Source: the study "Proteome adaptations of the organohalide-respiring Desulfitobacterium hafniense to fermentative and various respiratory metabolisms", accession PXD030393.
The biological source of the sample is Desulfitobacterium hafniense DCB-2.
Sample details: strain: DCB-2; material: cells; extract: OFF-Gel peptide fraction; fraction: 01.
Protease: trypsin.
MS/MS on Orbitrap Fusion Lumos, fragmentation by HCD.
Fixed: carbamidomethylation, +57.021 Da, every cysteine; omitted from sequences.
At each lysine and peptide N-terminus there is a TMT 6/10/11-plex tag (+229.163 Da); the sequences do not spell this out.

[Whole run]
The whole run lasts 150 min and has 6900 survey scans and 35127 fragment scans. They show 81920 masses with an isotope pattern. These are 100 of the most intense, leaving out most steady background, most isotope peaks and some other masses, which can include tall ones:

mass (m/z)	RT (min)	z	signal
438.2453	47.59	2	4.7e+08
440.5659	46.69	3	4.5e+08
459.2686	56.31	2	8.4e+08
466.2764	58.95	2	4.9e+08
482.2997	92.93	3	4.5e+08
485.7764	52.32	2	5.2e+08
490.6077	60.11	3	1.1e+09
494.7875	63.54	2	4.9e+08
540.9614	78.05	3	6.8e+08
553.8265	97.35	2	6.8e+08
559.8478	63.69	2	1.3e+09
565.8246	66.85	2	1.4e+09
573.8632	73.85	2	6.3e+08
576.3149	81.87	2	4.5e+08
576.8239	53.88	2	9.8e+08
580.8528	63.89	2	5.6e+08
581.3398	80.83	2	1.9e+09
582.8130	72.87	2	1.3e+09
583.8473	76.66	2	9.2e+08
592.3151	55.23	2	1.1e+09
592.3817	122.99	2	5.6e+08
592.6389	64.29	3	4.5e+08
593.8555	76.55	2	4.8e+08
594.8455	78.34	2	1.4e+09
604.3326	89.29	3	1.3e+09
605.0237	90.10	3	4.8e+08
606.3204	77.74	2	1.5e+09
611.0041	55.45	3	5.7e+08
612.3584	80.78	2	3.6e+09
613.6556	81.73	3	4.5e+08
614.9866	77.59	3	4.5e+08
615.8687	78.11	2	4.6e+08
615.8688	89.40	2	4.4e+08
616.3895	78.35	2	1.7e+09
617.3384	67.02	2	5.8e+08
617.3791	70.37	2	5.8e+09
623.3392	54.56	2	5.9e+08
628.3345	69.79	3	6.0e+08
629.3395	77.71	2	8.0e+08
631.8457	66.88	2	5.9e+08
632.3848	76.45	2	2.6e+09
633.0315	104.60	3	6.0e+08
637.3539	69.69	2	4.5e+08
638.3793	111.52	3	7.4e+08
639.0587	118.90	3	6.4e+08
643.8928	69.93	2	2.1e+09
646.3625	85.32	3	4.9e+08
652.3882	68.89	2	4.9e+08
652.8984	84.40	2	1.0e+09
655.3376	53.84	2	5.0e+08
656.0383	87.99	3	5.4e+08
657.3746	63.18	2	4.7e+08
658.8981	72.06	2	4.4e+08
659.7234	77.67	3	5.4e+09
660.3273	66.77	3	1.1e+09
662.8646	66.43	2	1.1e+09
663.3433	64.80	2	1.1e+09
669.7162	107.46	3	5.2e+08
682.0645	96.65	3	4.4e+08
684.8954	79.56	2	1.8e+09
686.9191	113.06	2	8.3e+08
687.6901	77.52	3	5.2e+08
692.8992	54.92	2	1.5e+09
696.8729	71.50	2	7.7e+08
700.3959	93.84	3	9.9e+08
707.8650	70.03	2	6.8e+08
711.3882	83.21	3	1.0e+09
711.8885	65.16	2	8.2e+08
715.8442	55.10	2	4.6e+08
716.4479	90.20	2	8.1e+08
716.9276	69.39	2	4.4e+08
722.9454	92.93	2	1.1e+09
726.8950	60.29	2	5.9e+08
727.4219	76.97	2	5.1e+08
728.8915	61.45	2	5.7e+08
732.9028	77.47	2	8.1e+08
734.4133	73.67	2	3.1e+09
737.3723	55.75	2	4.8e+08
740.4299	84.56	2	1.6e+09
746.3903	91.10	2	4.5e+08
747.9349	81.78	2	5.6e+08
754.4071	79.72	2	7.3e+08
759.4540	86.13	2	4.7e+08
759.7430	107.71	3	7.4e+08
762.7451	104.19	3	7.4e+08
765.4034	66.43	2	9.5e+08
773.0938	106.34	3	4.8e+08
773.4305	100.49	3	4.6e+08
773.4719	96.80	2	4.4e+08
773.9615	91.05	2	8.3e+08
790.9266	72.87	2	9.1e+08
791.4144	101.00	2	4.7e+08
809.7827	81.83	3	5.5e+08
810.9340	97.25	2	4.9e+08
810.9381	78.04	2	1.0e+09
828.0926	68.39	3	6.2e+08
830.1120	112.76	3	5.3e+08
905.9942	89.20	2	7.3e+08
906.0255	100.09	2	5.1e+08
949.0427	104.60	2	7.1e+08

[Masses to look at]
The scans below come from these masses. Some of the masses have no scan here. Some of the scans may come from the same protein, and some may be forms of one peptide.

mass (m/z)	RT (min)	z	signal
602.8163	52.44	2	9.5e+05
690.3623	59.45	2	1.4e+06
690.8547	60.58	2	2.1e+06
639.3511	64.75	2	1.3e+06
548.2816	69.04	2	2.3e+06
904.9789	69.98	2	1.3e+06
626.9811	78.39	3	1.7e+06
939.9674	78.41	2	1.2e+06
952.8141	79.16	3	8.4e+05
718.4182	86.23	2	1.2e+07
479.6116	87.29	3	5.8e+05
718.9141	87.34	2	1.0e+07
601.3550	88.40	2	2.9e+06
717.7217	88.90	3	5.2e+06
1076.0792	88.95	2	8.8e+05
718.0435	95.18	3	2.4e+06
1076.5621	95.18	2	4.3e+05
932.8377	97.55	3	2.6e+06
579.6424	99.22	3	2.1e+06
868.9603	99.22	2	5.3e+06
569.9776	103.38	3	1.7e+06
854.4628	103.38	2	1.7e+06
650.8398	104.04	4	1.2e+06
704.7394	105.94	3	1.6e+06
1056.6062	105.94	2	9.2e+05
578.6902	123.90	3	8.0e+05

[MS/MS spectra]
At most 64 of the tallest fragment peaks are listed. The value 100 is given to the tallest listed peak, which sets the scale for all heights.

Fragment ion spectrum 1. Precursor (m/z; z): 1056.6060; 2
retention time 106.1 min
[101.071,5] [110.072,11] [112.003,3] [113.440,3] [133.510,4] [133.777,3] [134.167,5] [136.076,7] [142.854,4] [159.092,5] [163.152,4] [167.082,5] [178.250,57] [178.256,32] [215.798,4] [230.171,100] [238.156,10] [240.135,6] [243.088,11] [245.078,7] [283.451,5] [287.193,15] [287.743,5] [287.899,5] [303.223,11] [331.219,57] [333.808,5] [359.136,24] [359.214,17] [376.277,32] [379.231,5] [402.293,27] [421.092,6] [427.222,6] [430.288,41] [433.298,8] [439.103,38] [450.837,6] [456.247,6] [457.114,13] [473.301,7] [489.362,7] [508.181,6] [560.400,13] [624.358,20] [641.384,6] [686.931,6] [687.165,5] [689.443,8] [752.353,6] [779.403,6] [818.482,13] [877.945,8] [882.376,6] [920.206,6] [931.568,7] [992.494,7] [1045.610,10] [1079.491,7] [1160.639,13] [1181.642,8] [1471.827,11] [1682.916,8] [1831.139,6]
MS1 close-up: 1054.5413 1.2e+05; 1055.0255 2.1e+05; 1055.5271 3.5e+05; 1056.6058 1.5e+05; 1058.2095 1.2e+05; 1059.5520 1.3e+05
Putative peptide: TVPNPTLDNIEEALK [very strong]
Source protein: Iron-containing alcohol dehydrogenase (Dhaf_2180, B8FSK3)
Fragment ions: {"230.171": "whole tag", "303.223": "a1", "331.219": "b1", "376.277": "y1", "402.293": "a2", "427.222": "internal-PTLD", "430.288": "b2", "456.247": "internal-LDNI", "489.362": "y2", "560.400": "y3", "624.358": "b4-NH3", "641.384": "b4", "689.443": "y4", "818.482": "y5", "931.568": "y6", "1045.610": "y7", "1160.639": "y8", "1181.642": "b9", "1471.827": "y11", "1682.916": "y13"}

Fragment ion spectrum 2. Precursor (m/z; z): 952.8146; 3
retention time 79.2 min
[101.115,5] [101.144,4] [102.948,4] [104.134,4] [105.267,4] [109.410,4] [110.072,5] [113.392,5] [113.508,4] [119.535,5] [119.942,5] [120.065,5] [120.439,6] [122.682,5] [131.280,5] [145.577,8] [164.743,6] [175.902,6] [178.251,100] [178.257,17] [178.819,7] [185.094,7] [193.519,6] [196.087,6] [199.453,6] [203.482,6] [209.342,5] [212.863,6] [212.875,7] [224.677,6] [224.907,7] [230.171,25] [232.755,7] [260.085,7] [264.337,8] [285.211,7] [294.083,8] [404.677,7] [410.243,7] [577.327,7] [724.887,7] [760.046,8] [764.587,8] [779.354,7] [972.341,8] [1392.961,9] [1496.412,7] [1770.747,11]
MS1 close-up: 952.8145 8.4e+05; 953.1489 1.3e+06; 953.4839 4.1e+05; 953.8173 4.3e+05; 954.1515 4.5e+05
Putative peptide: none found

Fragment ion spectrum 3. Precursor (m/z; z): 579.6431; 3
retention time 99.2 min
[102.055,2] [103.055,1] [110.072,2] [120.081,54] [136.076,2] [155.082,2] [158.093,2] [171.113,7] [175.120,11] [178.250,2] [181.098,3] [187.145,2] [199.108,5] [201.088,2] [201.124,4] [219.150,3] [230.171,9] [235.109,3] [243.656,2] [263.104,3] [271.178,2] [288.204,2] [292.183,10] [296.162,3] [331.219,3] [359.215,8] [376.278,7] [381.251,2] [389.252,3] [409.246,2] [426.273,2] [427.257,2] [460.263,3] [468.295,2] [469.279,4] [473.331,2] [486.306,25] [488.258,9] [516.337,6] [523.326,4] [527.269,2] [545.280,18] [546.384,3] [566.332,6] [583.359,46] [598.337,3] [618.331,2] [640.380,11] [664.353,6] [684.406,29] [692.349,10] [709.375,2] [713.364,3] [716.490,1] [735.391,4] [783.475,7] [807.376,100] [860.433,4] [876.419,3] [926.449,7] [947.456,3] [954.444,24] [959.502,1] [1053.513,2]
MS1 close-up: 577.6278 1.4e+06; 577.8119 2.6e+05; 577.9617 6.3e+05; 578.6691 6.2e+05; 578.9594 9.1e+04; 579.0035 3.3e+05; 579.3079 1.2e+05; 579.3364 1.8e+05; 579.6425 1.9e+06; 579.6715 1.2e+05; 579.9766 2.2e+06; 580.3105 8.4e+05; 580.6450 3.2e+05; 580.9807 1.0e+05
Putative peptide: EEGFDFVTPPTIR [very strong]
Source protein: Flavin-dependent thymidylate synthase (thyX, B8G1U4)
Fragment ions: {"102.055": "imm E", "120.081": "imm F", "158.093": "y1-NH3", "171.113": "internal-TP-CO", "175.120": "y1", "181.098": "internal-TP-H2O", "199.108": "internal-TP", "201.124": "internal-VT", "230.171": "whole tag", "235.109": "internal-FD-CO", "243.656": "y4 2+", "263.104": "internal-FD", "271.178": "y2-NH3", "288.204": "y2", "292.183": "y5 2+", "296.162": "internal-TPP", "331.219": "a1", "359.215": "b1", "389.252": "y3", "409.246": "internal-PPTI", "460.263": "a2", "468.295": "y4-H2O", "469.279": "y4-NH3", "486.306": "y4", "488.258": "b2", "527.269": "b3-H2O", "545.280": "b3", "566.332": "y5-NH3", "583.359": "y5", "664.353": "a4", "684.406": "y6", "692.349": "b4", "783.475": "y7", "807.376": "b5", "926.449": "a6", "954.444": "b6", "1053.513": "b7"}

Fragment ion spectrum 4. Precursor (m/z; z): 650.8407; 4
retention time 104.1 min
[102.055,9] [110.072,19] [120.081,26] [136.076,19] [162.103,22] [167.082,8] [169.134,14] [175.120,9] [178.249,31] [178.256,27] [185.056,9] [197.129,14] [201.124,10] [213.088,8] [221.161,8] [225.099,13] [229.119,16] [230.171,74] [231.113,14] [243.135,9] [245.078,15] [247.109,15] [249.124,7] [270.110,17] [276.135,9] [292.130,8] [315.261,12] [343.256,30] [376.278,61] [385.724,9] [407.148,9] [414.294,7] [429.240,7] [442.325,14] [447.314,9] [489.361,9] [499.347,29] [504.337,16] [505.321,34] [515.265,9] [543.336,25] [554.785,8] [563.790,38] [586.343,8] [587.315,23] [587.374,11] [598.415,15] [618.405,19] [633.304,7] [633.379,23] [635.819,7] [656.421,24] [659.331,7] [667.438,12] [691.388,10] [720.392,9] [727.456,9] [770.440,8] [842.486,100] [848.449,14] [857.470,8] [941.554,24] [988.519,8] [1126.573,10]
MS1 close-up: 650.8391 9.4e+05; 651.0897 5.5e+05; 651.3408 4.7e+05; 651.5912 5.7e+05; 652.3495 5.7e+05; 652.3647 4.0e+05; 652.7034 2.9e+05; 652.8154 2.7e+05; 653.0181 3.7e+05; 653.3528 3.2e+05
Putative peptide: LAELADVLEM(+15.99)GSPGDSHEQK [very strong]
Source protein: Iron-containing alcohol dehydrogenase (Dhaf_2180, B8FSK3)
Fragment ions: {"102.055": "imm E", "110.072": "imm H", "225.099": "internal-SH", "230.171": "whole tag", "243.135": "internal-EL", "270.110": "internal-PGD", "315.261": "a1", "343.256": "b1", "376.278": "y1", "385.724": "y4 2+", "414.294": "b2", "429.240": "y5 2+", "504.337": "y2", "515.265": "y7 2+", "543.336": "b3", "554.785": "y8-H2O 2+", "563.790": "y8 2+", "633.379": "y3", "635.819": "y10 2+", "656.421": "b4", "727.456": "b5", "770.440": "y4", "842.486": "b6", "857.470": "y5", "941.554": "b7", "1126.573": "y8"}

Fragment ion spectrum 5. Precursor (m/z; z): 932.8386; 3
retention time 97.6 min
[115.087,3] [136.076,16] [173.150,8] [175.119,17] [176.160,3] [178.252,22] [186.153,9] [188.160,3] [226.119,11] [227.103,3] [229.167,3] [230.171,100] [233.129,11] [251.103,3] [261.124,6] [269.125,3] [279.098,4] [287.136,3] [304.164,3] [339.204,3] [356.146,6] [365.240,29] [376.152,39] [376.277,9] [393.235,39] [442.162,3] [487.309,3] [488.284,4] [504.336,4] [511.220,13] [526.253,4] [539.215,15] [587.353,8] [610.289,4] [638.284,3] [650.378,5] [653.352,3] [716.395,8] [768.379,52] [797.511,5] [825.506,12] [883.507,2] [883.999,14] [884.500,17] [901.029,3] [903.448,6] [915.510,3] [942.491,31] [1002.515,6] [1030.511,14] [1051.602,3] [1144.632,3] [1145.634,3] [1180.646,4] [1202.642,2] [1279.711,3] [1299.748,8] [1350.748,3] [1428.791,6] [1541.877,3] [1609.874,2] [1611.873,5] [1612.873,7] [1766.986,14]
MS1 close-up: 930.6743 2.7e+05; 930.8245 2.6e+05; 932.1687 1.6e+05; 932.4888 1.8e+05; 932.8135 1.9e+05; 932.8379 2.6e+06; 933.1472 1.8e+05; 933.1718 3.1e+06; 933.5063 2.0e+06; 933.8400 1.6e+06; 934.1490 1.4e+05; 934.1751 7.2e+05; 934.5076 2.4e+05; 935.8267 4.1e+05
Putative peptide: YPYDYVPQLEKPEEVAIER [very strong]
Source protein: Thioredoxin (Dhaf_0807, B8FWY4)
Fragment ions: {"136.076": "imm Y", "175.119": "y1", "226.119": "internal-PQ", "227.103": "internal-PE", "230.171": "whole tag", "233.129": "internal-PY-CO", "251.103": "internal-YD-CO", "261.124": "internal-PY", "279.098": "internal-YD", "287.136": "y2-NH3", "304.164": "y2", "339.204": "internal-PQL", "356.146": "internal-PEE", "365.240": "a1", "376.152": "internal-PYD", "393.235": "b1", "442.162": "internal-YDY", "487.309": "internal-EK", "488.284": "y4", "526.253": "internal-PEEVA", "539.215": "internal-PYDY", "587.353": "y5", "638.284": "internal-PYDYV", "650.378": "y9 2+", "653.352": "b3", "716.395": "y6", "768.379": "b4", "825.506": "internal-PQLEK", "883.999": "y13 2+", "884.500": "y13 2+ iso1", "942.491": "y8", "1002.515": "a6", "1030.511": "b6", "1202.642": "y18 2+", "1299.748": "y9", "1428.791": "y10", "1541.877": "y11", "1766.986": "y13"}

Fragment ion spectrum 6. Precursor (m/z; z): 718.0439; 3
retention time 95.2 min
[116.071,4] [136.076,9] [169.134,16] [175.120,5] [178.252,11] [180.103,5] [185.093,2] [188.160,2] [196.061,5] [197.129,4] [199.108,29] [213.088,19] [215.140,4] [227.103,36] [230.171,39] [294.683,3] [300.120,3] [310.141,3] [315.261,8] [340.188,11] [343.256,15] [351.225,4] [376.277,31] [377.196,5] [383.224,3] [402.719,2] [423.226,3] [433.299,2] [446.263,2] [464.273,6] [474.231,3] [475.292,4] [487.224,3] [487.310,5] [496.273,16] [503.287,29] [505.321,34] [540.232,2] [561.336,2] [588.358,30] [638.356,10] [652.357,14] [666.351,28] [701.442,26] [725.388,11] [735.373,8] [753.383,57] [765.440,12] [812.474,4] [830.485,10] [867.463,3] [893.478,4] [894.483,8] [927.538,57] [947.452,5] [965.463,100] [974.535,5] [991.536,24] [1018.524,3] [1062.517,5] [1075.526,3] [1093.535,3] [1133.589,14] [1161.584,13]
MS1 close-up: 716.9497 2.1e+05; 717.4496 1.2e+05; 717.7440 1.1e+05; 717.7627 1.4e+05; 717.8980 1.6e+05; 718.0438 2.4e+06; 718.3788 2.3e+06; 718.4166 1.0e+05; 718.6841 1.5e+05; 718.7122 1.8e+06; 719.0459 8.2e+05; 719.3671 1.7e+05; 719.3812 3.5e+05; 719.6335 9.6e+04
Putative peptide: LCYSPDPVPELM(+15.99)EK [very strong]
Source protein: Flavin-dependent thymidylate synthase (thyX, B8G1U4)
Fragment ions: {"136.076": "imm Y", "169.134": "internal-PV-CO", "185.093": "internal-SP", "197.129": "internal-PV", "199.108": "internal-PE-CO", "213.088": "internal-PD", "227.103": "internal-PE", "230.171": "whole tag", "300.120": "internal-SPD", "310.141": "internal-PDP", "315.261": "a1", "340.188": "internal-PEL", "343.256": "b1", "351.225": "y4-CH4SO 2+", "376.277": "y1", "383.224": "y4 2+", "423.226": "internal-PVPE", "464.273": "y6-CH4SO 2+", "475.292": "a2", "487.224": "internal-PELM(+15.99)", "487.310": "y2-H2O", "496.273": "y6 2+", "503.287": "b2", "505.321": "y2", "588.358": "y3-CH4SO", "638.356": "a3", "652.357": "y3", "666.351": "b3", "701.442": "y4-CH4SO", "725.388": "a4", "735.373": "b4-H2O", "753.383": "b4", "765.440": "y4", "830.485": "y5-CH4SO", "894.483": "y5", "927.538": "y6-CH4SO", "947.452": "b6-H2O", "965.463": "b6", "991.536": "y6", "1062.517": "b7", "1133.589": "a8", "1161.584": "b8"}

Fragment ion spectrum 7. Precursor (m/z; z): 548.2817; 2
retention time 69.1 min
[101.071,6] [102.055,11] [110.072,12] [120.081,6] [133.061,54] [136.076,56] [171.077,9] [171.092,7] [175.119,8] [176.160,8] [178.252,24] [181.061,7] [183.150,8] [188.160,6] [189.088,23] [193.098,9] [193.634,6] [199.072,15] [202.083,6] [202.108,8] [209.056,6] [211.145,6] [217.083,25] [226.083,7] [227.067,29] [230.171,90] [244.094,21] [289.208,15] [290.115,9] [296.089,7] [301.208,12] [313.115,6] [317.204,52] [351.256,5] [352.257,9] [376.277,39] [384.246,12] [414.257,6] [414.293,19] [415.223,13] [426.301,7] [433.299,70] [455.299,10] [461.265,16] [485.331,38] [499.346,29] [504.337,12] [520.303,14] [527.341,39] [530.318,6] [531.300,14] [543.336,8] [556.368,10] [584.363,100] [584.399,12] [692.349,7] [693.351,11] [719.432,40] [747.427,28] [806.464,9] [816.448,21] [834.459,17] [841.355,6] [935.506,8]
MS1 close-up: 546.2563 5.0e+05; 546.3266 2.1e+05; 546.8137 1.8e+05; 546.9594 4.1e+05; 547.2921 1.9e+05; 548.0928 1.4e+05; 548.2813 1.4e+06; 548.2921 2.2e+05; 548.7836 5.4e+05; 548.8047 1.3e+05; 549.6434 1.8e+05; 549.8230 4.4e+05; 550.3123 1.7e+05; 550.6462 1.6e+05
Putative peptide: SPIGYSEN [very strong]
Source protein: Large ribosomal subunit protein uL30 (rpmD, B8G1Y4)
Fragment ions: {"102.055": "imm E", "133.061": "y1", "136.076": "imm Y", "230.171": "whole tag", "244.094": "y2-H2O", "289.208": "a1", "317.204": "b1", "414.257": "b2", "499.346": "a3", "527.341": "b3", "556.368": "a4", "584.363": "b4", "719.432": "a5", "747.427": "b5", "806.464": "a6", "816.448": "b6-H2O", "834.459": "b6"}

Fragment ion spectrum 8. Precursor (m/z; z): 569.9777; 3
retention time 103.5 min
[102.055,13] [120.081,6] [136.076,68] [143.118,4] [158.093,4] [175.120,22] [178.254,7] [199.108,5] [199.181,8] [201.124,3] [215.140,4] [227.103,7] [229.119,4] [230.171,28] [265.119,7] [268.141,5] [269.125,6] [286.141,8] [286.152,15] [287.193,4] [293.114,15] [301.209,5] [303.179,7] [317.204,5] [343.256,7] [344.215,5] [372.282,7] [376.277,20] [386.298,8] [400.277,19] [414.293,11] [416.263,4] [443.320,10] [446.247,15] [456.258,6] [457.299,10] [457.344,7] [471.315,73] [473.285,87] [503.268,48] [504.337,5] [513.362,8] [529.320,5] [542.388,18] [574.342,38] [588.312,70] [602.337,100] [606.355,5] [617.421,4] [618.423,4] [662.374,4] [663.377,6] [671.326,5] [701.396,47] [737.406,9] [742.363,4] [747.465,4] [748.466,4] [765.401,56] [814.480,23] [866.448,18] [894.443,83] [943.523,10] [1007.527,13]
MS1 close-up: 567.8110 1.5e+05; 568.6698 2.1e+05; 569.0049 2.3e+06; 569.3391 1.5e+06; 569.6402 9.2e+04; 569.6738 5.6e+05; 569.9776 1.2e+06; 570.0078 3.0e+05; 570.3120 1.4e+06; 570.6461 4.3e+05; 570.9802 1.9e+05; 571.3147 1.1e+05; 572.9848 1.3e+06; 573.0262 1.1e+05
Putative peptide: SEGVYELIDGLQR [very strong]
Source protein: GmrSD restriction endonucleases N-terminal domain-containing protein (Dhaf_0643, B8FVS2)
Fragment ions: {"102.055": "imm E", "136.076": "imm Y", "158.093": "y1-NH3", "175.120": "y1", "201.124": "internal-ID-CO", "229.119": "internal-ID", "230.171": "whole tag", "265.119": "internal-YE-CO", "286.141": "internal-EGV", "286.152": "y2-NH3", "293.114": "internal-YE", "303.179": "y2", "317.204": "b1", "416.263": "y3", "446.247": "b2", "456.258": "y4-NH3", "473.285": "y4", "503.268": "b3", "574.342": "a4", "588.312": "y5", "602.337": "b4", "701.396": "y6", "737.406": "a5", "765.401": "b5", "814.480": "y7", "866.448": "a6", "894.443": "b6", "943.523": "y8", "1007.527": "b7"}

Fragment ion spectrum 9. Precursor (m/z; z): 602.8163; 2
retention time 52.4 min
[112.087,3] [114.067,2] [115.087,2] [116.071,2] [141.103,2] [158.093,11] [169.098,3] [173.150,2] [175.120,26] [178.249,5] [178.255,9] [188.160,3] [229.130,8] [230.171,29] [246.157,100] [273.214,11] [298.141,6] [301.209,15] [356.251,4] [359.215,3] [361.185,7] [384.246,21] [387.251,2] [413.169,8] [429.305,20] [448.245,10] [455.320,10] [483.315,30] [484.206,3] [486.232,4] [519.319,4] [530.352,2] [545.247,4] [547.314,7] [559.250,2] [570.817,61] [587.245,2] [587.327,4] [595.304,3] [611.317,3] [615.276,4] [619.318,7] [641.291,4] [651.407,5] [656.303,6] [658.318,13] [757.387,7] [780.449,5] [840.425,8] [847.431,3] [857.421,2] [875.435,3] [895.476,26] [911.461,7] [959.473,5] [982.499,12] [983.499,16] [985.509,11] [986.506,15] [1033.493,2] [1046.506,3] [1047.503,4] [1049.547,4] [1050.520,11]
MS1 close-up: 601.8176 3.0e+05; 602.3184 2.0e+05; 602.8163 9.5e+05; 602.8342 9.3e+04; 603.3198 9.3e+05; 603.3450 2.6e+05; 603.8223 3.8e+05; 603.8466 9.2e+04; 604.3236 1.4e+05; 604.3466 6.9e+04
Putative peptide: AM(+15.99)VPAEDAR [very strong]
Source protein: Flavin-dependent thymidylate synthase (thyX, B8G1U4)
Fragment ions: {"112.087": "imm R-NH3", "158.093": "y1-NH3", "175.120": "y1", "229.130": "y2-NH3", "230.171": "whole tag", "246.157": "y2", "273.214": "a1", "298.141": "internal-PAE", "301.209": "b1", "361.185": "y3", "384.246": "b2-CH4SO", "413.169": "internal-PAED", "448.245": "b2", "483.315": "b3-CH4SO", "484.206": "internal-PAEDA", "519.319": "a3", "547.314": "b3", "570.817": "p-CH4SO 2+", "641.291": "y6-NH3", "651.407": "b5-CH4SO", "658.318": "y6", "757.387": "y7", "780.449": "b6-CH4SO", "840.425": "y8-CH4SO", "895.476": "b7-CH4SO", "959.473": "b7"}

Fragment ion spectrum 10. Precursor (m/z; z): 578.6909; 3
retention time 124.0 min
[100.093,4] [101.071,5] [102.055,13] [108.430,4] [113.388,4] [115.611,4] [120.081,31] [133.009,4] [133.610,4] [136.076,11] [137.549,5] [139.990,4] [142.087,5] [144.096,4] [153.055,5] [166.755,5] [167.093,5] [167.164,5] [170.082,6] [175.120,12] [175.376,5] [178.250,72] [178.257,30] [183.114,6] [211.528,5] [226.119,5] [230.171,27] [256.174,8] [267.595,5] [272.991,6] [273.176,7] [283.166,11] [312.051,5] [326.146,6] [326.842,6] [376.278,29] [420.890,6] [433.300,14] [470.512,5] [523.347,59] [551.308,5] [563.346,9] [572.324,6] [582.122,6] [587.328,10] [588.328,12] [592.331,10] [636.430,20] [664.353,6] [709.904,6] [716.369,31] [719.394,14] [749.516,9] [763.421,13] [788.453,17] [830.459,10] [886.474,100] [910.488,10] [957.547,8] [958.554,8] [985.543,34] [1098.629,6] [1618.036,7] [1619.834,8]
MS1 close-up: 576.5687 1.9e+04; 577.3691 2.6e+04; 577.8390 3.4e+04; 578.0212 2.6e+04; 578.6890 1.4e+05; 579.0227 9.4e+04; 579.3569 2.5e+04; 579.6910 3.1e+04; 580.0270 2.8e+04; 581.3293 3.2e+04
Putative peptide: LEDELGVLLFK [very strong]
Source protein: Transcriptional regulator, LysR family (Dhaf_4866, B8G0C5)
Fragment ions: {"102.055": "imm E", "120.081": "imm F", "230.171": "whole tag", "376.278": "y1", "523.347": "y2", "587.328": "b3", "636.430": "y3", "716.369": "b4", "749.516": "y4", "886.474": "b6", "957.547": "a7", "958.554": "a7 iso1", "985.543": "b7", "1098.629": "b8"}

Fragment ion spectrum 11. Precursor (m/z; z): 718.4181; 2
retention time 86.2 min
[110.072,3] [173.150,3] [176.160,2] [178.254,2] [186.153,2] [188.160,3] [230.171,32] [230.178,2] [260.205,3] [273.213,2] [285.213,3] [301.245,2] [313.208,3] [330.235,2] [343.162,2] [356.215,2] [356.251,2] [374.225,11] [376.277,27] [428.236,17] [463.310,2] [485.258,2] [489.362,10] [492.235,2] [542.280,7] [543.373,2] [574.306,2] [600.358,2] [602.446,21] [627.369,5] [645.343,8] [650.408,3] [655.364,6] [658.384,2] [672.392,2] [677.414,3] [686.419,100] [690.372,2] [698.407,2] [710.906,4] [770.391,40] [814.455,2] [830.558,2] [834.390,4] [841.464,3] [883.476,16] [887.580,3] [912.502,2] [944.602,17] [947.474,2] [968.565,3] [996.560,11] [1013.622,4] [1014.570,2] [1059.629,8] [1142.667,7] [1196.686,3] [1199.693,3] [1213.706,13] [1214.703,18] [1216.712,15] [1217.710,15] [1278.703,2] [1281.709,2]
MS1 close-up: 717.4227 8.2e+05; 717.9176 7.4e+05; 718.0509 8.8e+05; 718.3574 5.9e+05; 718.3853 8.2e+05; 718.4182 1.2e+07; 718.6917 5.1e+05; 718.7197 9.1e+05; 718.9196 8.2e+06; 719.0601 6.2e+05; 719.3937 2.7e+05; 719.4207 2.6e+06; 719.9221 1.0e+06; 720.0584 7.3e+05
Putative peptide: M(+15.99)DGGIDLIK [very strong]
Source protein: GmrSD restriction endonucleases N-terminal domain-containing protein (Dhaf_0643, B8FVS2)
Fragment ions: {"230.171": "whole tag", "376.277": "y1", "428.236": "b2-CH4SO", "485.258": "b3-CH4SO", "489.362": "y2", "492.235": "b2", "542.280": "b4-CH4SO", "602.446": "y3", "655.364": "b5-CH4SO", "686.419": "p-CH4SO 2+", "770.391": "b6-CH4SO", "830.558": "y5", "834.390": "b6", "883.476": "b7-CH4SO", "887.580": "y6", "944.602": "y7", "947.474": "b7", "996.560": "b8-CH4SO", "1059.629": "y8"}

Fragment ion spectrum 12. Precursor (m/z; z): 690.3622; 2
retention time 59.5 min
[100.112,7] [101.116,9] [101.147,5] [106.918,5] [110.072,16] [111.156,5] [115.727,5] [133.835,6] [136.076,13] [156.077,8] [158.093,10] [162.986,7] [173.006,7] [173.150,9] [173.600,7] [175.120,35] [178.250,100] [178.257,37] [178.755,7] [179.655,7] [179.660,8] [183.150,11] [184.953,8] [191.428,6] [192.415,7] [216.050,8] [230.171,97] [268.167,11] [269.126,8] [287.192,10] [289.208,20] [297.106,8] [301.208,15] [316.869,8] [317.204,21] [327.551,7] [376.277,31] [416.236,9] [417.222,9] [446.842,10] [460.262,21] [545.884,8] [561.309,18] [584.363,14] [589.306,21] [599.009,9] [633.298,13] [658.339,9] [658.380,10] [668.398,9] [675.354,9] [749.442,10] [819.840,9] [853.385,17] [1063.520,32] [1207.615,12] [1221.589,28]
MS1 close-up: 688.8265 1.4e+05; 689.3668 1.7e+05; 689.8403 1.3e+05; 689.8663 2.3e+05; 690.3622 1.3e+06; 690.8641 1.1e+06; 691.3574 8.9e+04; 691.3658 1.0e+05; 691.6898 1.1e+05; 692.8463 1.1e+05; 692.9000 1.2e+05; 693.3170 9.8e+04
Against scan 7, this peptide measures about 284.16 Da heavier. Recurring here: scan 7's b1 and b4. Shifted by that mass: scan 7's y1 to 417.222 (y3 here).
Putative peptide: SPIGYSENQR [very strong]
Source protein: Large ribosomal subunit protein uL30 (rpmD, B8G1Y4)
Fragment ions: {"136.076": "imm Y", "158.093": "y1-NH3", "175.120": "y1", "230.171": "whole tag", "268.167": "internal-PIG", "289.208": "a1", "317.204": "b1", "417.222": "y3", "584.363": "b4", "633.298": "y5", "853.385": "y7", "1063.520": "y9"}

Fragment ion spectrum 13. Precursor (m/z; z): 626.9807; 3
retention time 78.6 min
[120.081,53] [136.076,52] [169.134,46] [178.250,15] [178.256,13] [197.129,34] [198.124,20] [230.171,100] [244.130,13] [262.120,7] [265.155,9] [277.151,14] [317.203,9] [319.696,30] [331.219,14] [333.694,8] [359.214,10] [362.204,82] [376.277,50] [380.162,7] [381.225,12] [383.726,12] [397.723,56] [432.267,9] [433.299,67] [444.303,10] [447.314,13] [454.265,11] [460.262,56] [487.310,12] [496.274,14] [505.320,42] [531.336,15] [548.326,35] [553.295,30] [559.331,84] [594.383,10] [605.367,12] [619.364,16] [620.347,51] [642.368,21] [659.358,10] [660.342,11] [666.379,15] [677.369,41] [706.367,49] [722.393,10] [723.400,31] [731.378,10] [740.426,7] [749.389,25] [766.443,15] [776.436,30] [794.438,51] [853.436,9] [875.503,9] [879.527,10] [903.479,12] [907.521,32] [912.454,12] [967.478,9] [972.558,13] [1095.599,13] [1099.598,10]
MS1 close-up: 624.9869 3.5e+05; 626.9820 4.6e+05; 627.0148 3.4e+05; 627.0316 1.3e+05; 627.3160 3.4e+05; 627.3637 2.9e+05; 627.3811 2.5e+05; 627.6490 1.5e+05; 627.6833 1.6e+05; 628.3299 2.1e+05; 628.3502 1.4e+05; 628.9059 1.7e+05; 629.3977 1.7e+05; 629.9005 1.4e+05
Putative peptide: TEVM(+15.99)FNYEDEK [very strong]
Source protein: GmrSD restriction endonucleases N-terminal domain-containing protein (Dhaf_0643, B8FVS2)
Fragment ions: {"120.081": "imm F", "136.076": "imm Y", "230.171": "whole tag", "331.219": "b1", "376.277": "y1", "432.267": "a2", "460.262": "b2", "487.310": "y2-H2O", "505.320": "y2", "531.336": "a3", "559.331": "b3", "620.347": "y3", "642.368": "b4-CH4SO", "706.367": "b4", "731.378": "y4-H2O", "749.389": "y4", "853.436": "b5", "903.479": "b6-CH4SO", "912.454": "y5", "967.478": "b6"}

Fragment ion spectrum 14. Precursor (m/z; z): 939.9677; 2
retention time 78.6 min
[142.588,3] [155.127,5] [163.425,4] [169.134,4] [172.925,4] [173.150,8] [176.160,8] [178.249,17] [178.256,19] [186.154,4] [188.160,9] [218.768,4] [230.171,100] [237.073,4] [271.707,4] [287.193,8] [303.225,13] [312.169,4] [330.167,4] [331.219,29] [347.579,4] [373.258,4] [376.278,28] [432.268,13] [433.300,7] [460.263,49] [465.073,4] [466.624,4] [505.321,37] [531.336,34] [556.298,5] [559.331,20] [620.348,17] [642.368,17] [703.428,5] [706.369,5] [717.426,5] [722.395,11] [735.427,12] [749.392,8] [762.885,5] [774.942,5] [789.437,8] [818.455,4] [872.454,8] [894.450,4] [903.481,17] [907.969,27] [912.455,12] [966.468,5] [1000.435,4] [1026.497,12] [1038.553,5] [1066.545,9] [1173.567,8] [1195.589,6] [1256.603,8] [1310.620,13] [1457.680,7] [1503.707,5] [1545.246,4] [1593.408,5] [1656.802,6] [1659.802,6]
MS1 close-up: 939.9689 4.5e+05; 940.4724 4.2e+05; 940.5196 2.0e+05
The same neutral mass as scan 13, at another charge and at about the same time. Shared peaks include that scan's b2, b3, b4, y1, y2, y3, y4 and y5.
Putative peptide: TEVM(+15.99)FNYEDEK [very strong]
Source protein: GmrSD restriction endonucleases N-terminal domain-containing protein (Dhaf_0643, B8FVS2)
Fragment ions: {"230.171": "whole tag", "303.225": "a1", "331.219": "b1", "376.278": "y1", "432.268": "a2", "460.263": "b2", "505.321": "y2", "531.336": "a3", "559.331": "b3", "620.348": "y3", "642.368": "b4-CH4SO", "706.369": "b4", "749.392": "y4", "789.437": "b5-CH4SO", "894.450": "y5-H2O", "903.481": "b6-CH4SO", "907.969": "p-CH4SO 2+", "912.455": "y5", "1026.497": "y6", "1066.545": "b7-CH4SO", "1173.567": "y7", "1195.589": "b8-CH4SO", "1256.603": "y8-CH4SO", "1310.620": "b9-CH4SO"}

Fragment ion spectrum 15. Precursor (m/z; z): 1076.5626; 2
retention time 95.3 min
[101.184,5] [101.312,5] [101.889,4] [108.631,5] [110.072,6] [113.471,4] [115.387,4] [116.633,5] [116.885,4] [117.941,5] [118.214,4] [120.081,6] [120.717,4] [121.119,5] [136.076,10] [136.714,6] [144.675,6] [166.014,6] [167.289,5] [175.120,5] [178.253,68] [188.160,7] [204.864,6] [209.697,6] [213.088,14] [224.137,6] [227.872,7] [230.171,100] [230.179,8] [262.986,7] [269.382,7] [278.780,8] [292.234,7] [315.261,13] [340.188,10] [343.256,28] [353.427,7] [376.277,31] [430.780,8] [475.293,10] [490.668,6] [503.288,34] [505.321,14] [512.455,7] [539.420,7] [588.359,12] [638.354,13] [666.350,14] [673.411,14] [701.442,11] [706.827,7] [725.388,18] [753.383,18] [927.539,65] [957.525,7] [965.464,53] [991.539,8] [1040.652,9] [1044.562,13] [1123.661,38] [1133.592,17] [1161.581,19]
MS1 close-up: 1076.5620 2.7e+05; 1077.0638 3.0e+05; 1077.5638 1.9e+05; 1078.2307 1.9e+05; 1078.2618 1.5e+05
The same neutral mass as scan 6, in a different charge state and at about the same time. Shared peaks include that scan's b2, b3, b4, b6, b8, y1, y2 and y6.
Putative peptide: LCYSPDPVPELM(+15.99)EK [very strong]
Source protein: Flavin-dependent thymidylate synthase (thyX, B8G1U4)
Fragment ions: {"136.076": "imm Y", "230.171": "whole tag", "315.261": "a1", "340.188": "internal-PEL", "343.256": "b1", "376.277": "y1", "475.293": "a2", "503.288": "b2", "505.321": "y2", "588.359": "y3-CH4SO", "638.354": "a3", "666.350": "b3", "701.442": "y4-CH4SO", "725.388": "a4", "753.383": "b4", "927.539": "y6-CH4SO", "965.464": "b6", "991.539": "y6", "1044.562": "p-CH4SO 2+", "1123.661": "y8-CH4SO", "1133.592": "a8", "1161.581": "b8"}

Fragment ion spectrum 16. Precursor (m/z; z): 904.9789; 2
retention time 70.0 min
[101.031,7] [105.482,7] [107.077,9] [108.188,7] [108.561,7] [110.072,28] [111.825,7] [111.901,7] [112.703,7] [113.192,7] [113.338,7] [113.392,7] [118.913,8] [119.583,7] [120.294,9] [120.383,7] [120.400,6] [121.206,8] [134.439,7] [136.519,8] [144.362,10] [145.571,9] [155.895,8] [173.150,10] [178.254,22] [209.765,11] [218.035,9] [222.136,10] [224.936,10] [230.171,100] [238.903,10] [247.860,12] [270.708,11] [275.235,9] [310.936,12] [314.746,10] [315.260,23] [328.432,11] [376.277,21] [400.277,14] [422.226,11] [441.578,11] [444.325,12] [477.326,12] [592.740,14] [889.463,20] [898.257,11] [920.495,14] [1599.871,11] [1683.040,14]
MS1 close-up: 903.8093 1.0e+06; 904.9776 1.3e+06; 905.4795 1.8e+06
Putative peptide: LGPNYDENEATK [moderate]
Source protein: Thioredoxin (Dhaf_0807, B8FWY4), if the peptide is right
Fragment ions: {"230.171": "whole tag", "315.260": "a1", "376.277": "y1", "400.277": "b2", "477.326": "y2", "889.463": "b6", "920.495": "y6"}

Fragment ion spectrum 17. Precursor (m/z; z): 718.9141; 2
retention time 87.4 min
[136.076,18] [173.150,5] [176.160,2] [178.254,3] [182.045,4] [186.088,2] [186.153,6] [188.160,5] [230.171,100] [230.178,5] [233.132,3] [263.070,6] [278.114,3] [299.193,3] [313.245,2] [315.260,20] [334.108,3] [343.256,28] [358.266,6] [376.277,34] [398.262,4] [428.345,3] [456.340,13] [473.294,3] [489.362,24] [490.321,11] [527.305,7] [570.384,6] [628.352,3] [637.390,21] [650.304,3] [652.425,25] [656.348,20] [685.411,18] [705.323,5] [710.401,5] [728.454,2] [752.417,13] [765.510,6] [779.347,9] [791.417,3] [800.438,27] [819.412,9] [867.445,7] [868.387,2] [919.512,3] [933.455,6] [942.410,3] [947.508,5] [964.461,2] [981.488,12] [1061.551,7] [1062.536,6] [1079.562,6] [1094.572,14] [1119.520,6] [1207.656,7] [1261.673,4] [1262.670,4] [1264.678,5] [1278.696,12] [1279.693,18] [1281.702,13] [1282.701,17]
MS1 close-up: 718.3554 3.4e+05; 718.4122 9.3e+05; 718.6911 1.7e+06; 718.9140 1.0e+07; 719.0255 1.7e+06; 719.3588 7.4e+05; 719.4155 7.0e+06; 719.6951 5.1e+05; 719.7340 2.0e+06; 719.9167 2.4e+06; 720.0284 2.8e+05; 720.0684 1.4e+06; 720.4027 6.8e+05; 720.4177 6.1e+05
Putative peptide: LLNDDFNK [very strong]
Source protein: GmrSD restriction endonucleases N-terminal domain-containing protein (Dhaf_0643, B8FVS2)
Fragment ions: {"230.171": "whole tag", "315.260": "a1", "343.256": "b1", "358.266": "y1-H2O", "376.277": "y1", "428.345": "a2", "456.340": "b2", "473.294": "y2-NH3", "490.321": "y2", "570.384": "b3", "637.390": "y3", "685.411": "b4", "710.401": "p-NH3 2+", "752.417": "y4", "800.438": "b5", "867.445": "y5", "919.512": "a6", "947.508": "b6", "964.461": "y6-NH3", "981.488": "y6", "1061.551": "b7", "1094.572": "y7"}

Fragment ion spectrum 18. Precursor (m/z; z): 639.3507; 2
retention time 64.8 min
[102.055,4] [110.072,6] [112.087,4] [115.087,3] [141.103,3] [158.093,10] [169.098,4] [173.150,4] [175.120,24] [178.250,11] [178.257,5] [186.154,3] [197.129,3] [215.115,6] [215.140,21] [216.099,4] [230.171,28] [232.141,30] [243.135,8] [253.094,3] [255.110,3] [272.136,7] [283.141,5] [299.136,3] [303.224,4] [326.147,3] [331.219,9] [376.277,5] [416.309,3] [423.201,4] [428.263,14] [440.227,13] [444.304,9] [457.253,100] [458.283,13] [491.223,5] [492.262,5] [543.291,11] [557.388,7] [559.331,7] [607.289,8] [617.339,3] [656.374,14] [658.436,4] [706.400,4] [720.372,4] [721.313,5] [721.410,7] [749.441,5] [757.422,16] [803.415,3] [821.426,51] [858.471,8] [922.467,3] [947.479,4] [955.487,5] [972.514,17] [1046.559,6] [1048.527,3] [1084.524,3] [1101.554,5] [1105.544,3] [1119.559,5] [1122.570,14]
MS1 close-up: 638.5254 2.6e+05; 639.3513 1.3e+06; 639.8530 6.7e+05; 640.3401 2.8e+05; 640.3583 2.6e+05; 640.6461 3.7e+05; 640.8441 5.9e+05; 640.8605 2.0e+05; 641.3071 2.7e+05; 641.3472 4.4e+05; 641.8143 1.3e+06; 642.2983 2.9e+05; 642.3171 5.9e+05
Putative peptide: TLITEGSDGR [very strong]
Source protein: Thioredoxin (Dhaf_0807, B8FWY4)
Fragment ions: {"102.055": "imm E", "112.087": "imm R-NH3", "158.093": "y1-NH3", "175.120": "y1", "215.115": "y2-NH3", "230.171": "whole tag", "232.141": "y2", "303.224": "a1", "331.219": "b1", "416.309": "a2", "444.304": "b2", "491.223": "y5", "557.388": "b3", "658.436": "b4", "721.313": "y7", "947.479": "y9", "1046.559": "b8"}

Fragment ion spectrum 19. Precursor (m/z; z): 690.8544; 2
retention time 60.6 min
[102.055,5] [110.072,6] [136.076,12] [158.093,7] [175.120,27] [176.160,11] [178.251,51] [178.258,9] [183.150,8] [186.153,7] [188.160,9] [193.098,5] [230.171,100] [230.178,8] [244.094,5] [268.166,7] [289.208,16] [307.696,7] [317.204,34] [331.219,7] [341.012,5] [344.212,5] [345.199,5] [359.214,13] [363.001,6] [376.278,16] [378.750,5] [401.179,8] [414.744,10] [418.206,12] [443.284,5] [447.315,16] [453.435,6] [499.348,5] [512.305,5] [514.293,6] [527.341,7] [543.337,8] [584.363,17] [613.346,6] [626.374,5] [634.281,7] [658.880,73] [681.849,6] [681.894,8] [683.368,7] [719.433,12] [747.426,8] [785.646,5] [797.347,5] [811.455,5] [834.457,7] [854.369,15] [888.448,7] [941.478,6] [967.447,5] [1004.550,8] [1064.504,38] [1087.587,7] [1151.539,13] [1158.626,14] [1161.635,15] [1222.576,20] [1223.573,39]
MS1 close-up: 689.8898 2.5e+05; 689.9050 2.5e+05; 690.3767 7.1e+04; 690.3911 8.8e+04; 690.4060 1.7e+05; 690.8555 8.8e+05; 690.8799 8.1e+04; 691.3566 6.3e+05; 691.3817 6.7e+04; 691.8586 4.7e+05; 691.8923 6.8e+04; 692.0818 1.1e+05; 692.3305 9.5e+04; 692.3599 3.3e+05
Against scan 12, the neutral mass is about 0.98 Da heavier. Shared peaks include that scan's b1, b4 and y1. Moved by the same mass: that scan's y3 to 418.206, y5 to 634.281, y7 to 854.369, y9 to 1064.504.
Putative peptide: SPIGYSENQ(+0.98)R [very strong]
Source protein: Large ribosomal subunit protein uL30 (rpmD, B8G1Y4)
Fragment ions: {"102.055": "imm E", "136.076": "imm Y", "158.093": "y1-NH3", "175.120": "y1", "230.171": "whole tag", "268.166": "internal-PIG", "289.208": "a1", "317.204": "b1", "401.179": "y3-NH3", "418.206": "y3", "499.348": "a3", "527.341": "b3", "584.363": "b4", "634.281": "y5", "681.849": "p-H2O 2+", "719.433": "a5", "747.426": "b5", "797.347": "y6", "834.457": "b6", "854.369": "y7", "967.447": "y8", "1064.504": "y9"}

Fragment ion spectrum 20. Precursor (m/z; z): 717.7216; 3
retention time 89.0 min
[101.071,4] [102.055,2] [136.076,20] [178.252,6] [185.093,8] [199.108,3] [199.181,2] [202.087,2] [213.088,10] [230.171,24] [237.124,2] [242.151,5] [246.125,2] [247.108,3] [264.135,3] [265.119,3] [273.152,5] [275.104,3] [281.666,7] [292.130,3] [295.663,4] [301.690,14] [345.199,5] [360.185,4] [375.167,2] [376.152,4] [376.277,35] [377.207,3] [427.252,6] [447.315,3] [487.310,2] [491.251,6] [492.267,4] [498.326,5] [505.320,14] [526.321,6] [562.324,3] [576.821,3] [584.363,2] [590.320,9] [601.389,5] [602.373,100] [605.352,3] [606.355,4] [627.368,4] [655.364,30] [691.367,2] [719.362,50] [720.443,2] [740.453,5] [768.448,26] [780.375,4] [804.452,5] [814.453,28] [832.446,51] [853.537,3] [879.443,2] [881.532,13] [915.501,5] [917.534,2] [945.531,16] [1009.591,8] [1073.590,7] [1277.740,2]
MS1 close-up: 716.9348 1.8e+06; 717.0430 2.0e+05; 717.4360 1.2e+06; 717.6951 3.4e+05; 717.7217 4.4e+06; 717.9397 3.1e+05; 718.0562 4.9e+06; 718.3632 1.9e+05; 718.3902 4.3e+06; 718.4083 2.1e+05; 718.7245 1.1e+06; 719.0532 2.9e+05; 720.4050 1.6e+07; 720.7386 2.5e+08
Putative peptide: M(+15.99)NVELIQYTPDPEK [very strong]
Source protein: Flavin-dependent thymidylate synthase (thyX, B8G1U4)
Fragment ions: {"101.071": "imm Q", "102.055": "imm E", "136.076": "imm Y", "185.093": "internal-PD-CO", "199.108": "internal-TP", "213.088": "internal-PD", "230.171": "whole tag", "237.124": "internal-YT-CO", "242.151": "internal-IQ", "247.108": "internal-YT-H2O", "264.135": "internal-QY-CO", "265.119": "internal-YT", "292.130": "internal-QY", "301.690": "y3 2+", "376.277": "y1", "377.207": "b1", "427.252": "b2-CH4SO", "487.310": "y2-H2O", "491.251": "b2", "505.320": "y2", "526.321": "b3-CH4SO", "562.324": "a3", "584.363": "y3-H2O", "590.320": "b3", "602.373": "y3", "655.364": "b4-CH4SO", "691.367": "a4", "719.362": "b4", "768.448": "b5-CH4SO", "804.452": "a5", "814.453": "y5", "832.446": "b5", "881.532": "b6-CH4SO", "915.501": "y6", "917.534": "a6", "945.531": "b6", "1009.591": "b7-CH4SO", "1073.590": "b7"}

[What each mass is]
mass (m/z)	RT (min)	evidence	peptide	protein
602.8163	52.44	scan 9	AM(+15.99)VPAEDAR	thyX
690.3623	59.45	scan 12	SPIGYSENQR	rpmD
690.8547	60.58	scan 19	SPIGYSENQ(+0.98)R	rpmD
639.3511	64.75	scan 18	TLITEGSDGR	Thioredoxin (B8FWY4)
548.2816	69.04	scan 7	SPIGYSEN	rpmD
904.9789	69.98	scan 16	LGPNYDENEATK (uncertain)	Thioredoxin (B8FWY4), if the peptide is right
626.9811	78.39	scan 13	TEVM(+15.99)FNYEDEK	GmrSD restriction endonucleases N-terminal domain-containing protein (B8FVS2)
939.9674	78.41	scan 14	TEVM(+15.99)FNYEDEK	GmrSD restriction endonucleases N-terminal domain-containing protein (B8FVS2)
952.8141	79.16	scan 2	unassigned	-
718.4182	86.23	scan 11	M(+15.99)DGGIDLIK	GmrSD restriction endonucleases N-terminal domain-containing protein (B8FVS2)
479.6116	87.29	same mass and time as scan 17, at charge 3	LLNDDFNK	GmrSD restriction endonucleases N-terminal domain-containing protein (B8FVS2)
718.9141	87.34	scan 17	LLNDDFNK	GmrSD restriction endonucleases N-terminal domain-containing protein (B8FVS2)
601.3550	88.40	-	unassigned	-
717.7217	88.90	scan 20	M(+15.99)NVELIQYTPDPEK	thyX
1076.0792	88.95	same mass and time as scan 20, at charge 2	M(+15.99)NVELIQYTPDPEK	thyX
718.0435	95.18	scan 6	LCYSPDPVPELM(+15.99)EK	thyX
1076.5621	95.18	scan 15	LCYSPDPVPELM(+15.99)EK	thyX
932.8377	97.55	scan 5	YPYDYVPQLEKPEEVAIER	Thioredoxin (B8FWY4)
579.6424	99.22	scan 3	EEGFDFVTPPTIR	thyX
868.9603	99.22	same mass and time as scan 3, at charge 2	EEGFDFVTPPTIR	thyX
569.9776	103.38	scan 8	SEGVYELIDGLQR	GmrSD restriction endonucleases N-terminal domain-containing protein (B8FVS2)
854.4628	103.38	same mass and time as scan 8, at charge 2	SEGVYELIDGLQR	GmrSD restriction endonucleases N-terminal domain-containing protein (B8FVS2)
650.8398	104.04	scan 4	LAELADVLEM(+15.99)GSPGDSHEQK	Iron-containing alcohol dehydrogenase (B8FSK3)
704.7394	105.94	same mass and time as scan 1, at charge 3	TVPNPTLDNIEEALK	Iron-containing alcohol dehydrogenase (B8FSK3)
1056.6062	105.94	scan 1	TVPNPTLDNIEEALK	Iron-containing alcohol dehydrogenase (B8FSK3)
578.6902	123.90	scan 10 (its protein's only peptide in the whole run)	LEDELGVLLFK	Transcriptional regulator, LysR family (B8G0C5) (rests on one peptide)

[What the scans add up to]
- Scans 1 and 4: 2 peptides of Iron-containing alcohol dehydrogenase (Dhaf_2180, B8FSK3). These scans cover residues 83-97 and 316-335 of its 405 residues.
- Scans 3, 6, 9, 15 and 20: 4 peptides of Flavin-dependent thymidylate synthase (thyX, B8G1U4). These scans cover residues 1-14, 22-35, 95-107 and 132-140 of its 234 residues.
- Scans 5 and 18: 2 peptides of Thioredoxin (Dhaf_0807, B8FWY4). These scans cover residues 372-381 and 415-433 of its 473 residues. Scan 16 may belong here too.
- Scans 7, 12 and 19: 2 peptides of Large ribosomal subunit protein uL30 (rpmD, B8G1Y4). These scans cover residues 10-19 of its 60 residues.
- Scans 8, 11, 13, 14 and 17: 4 peptides of GmrSD restriction endonucleases N-terminal domain-containing protein (Dhaf_0643, B8FVS2). These scans cover residues 1-9, 78-90, 186-193 and 259-269 of its 374 residues.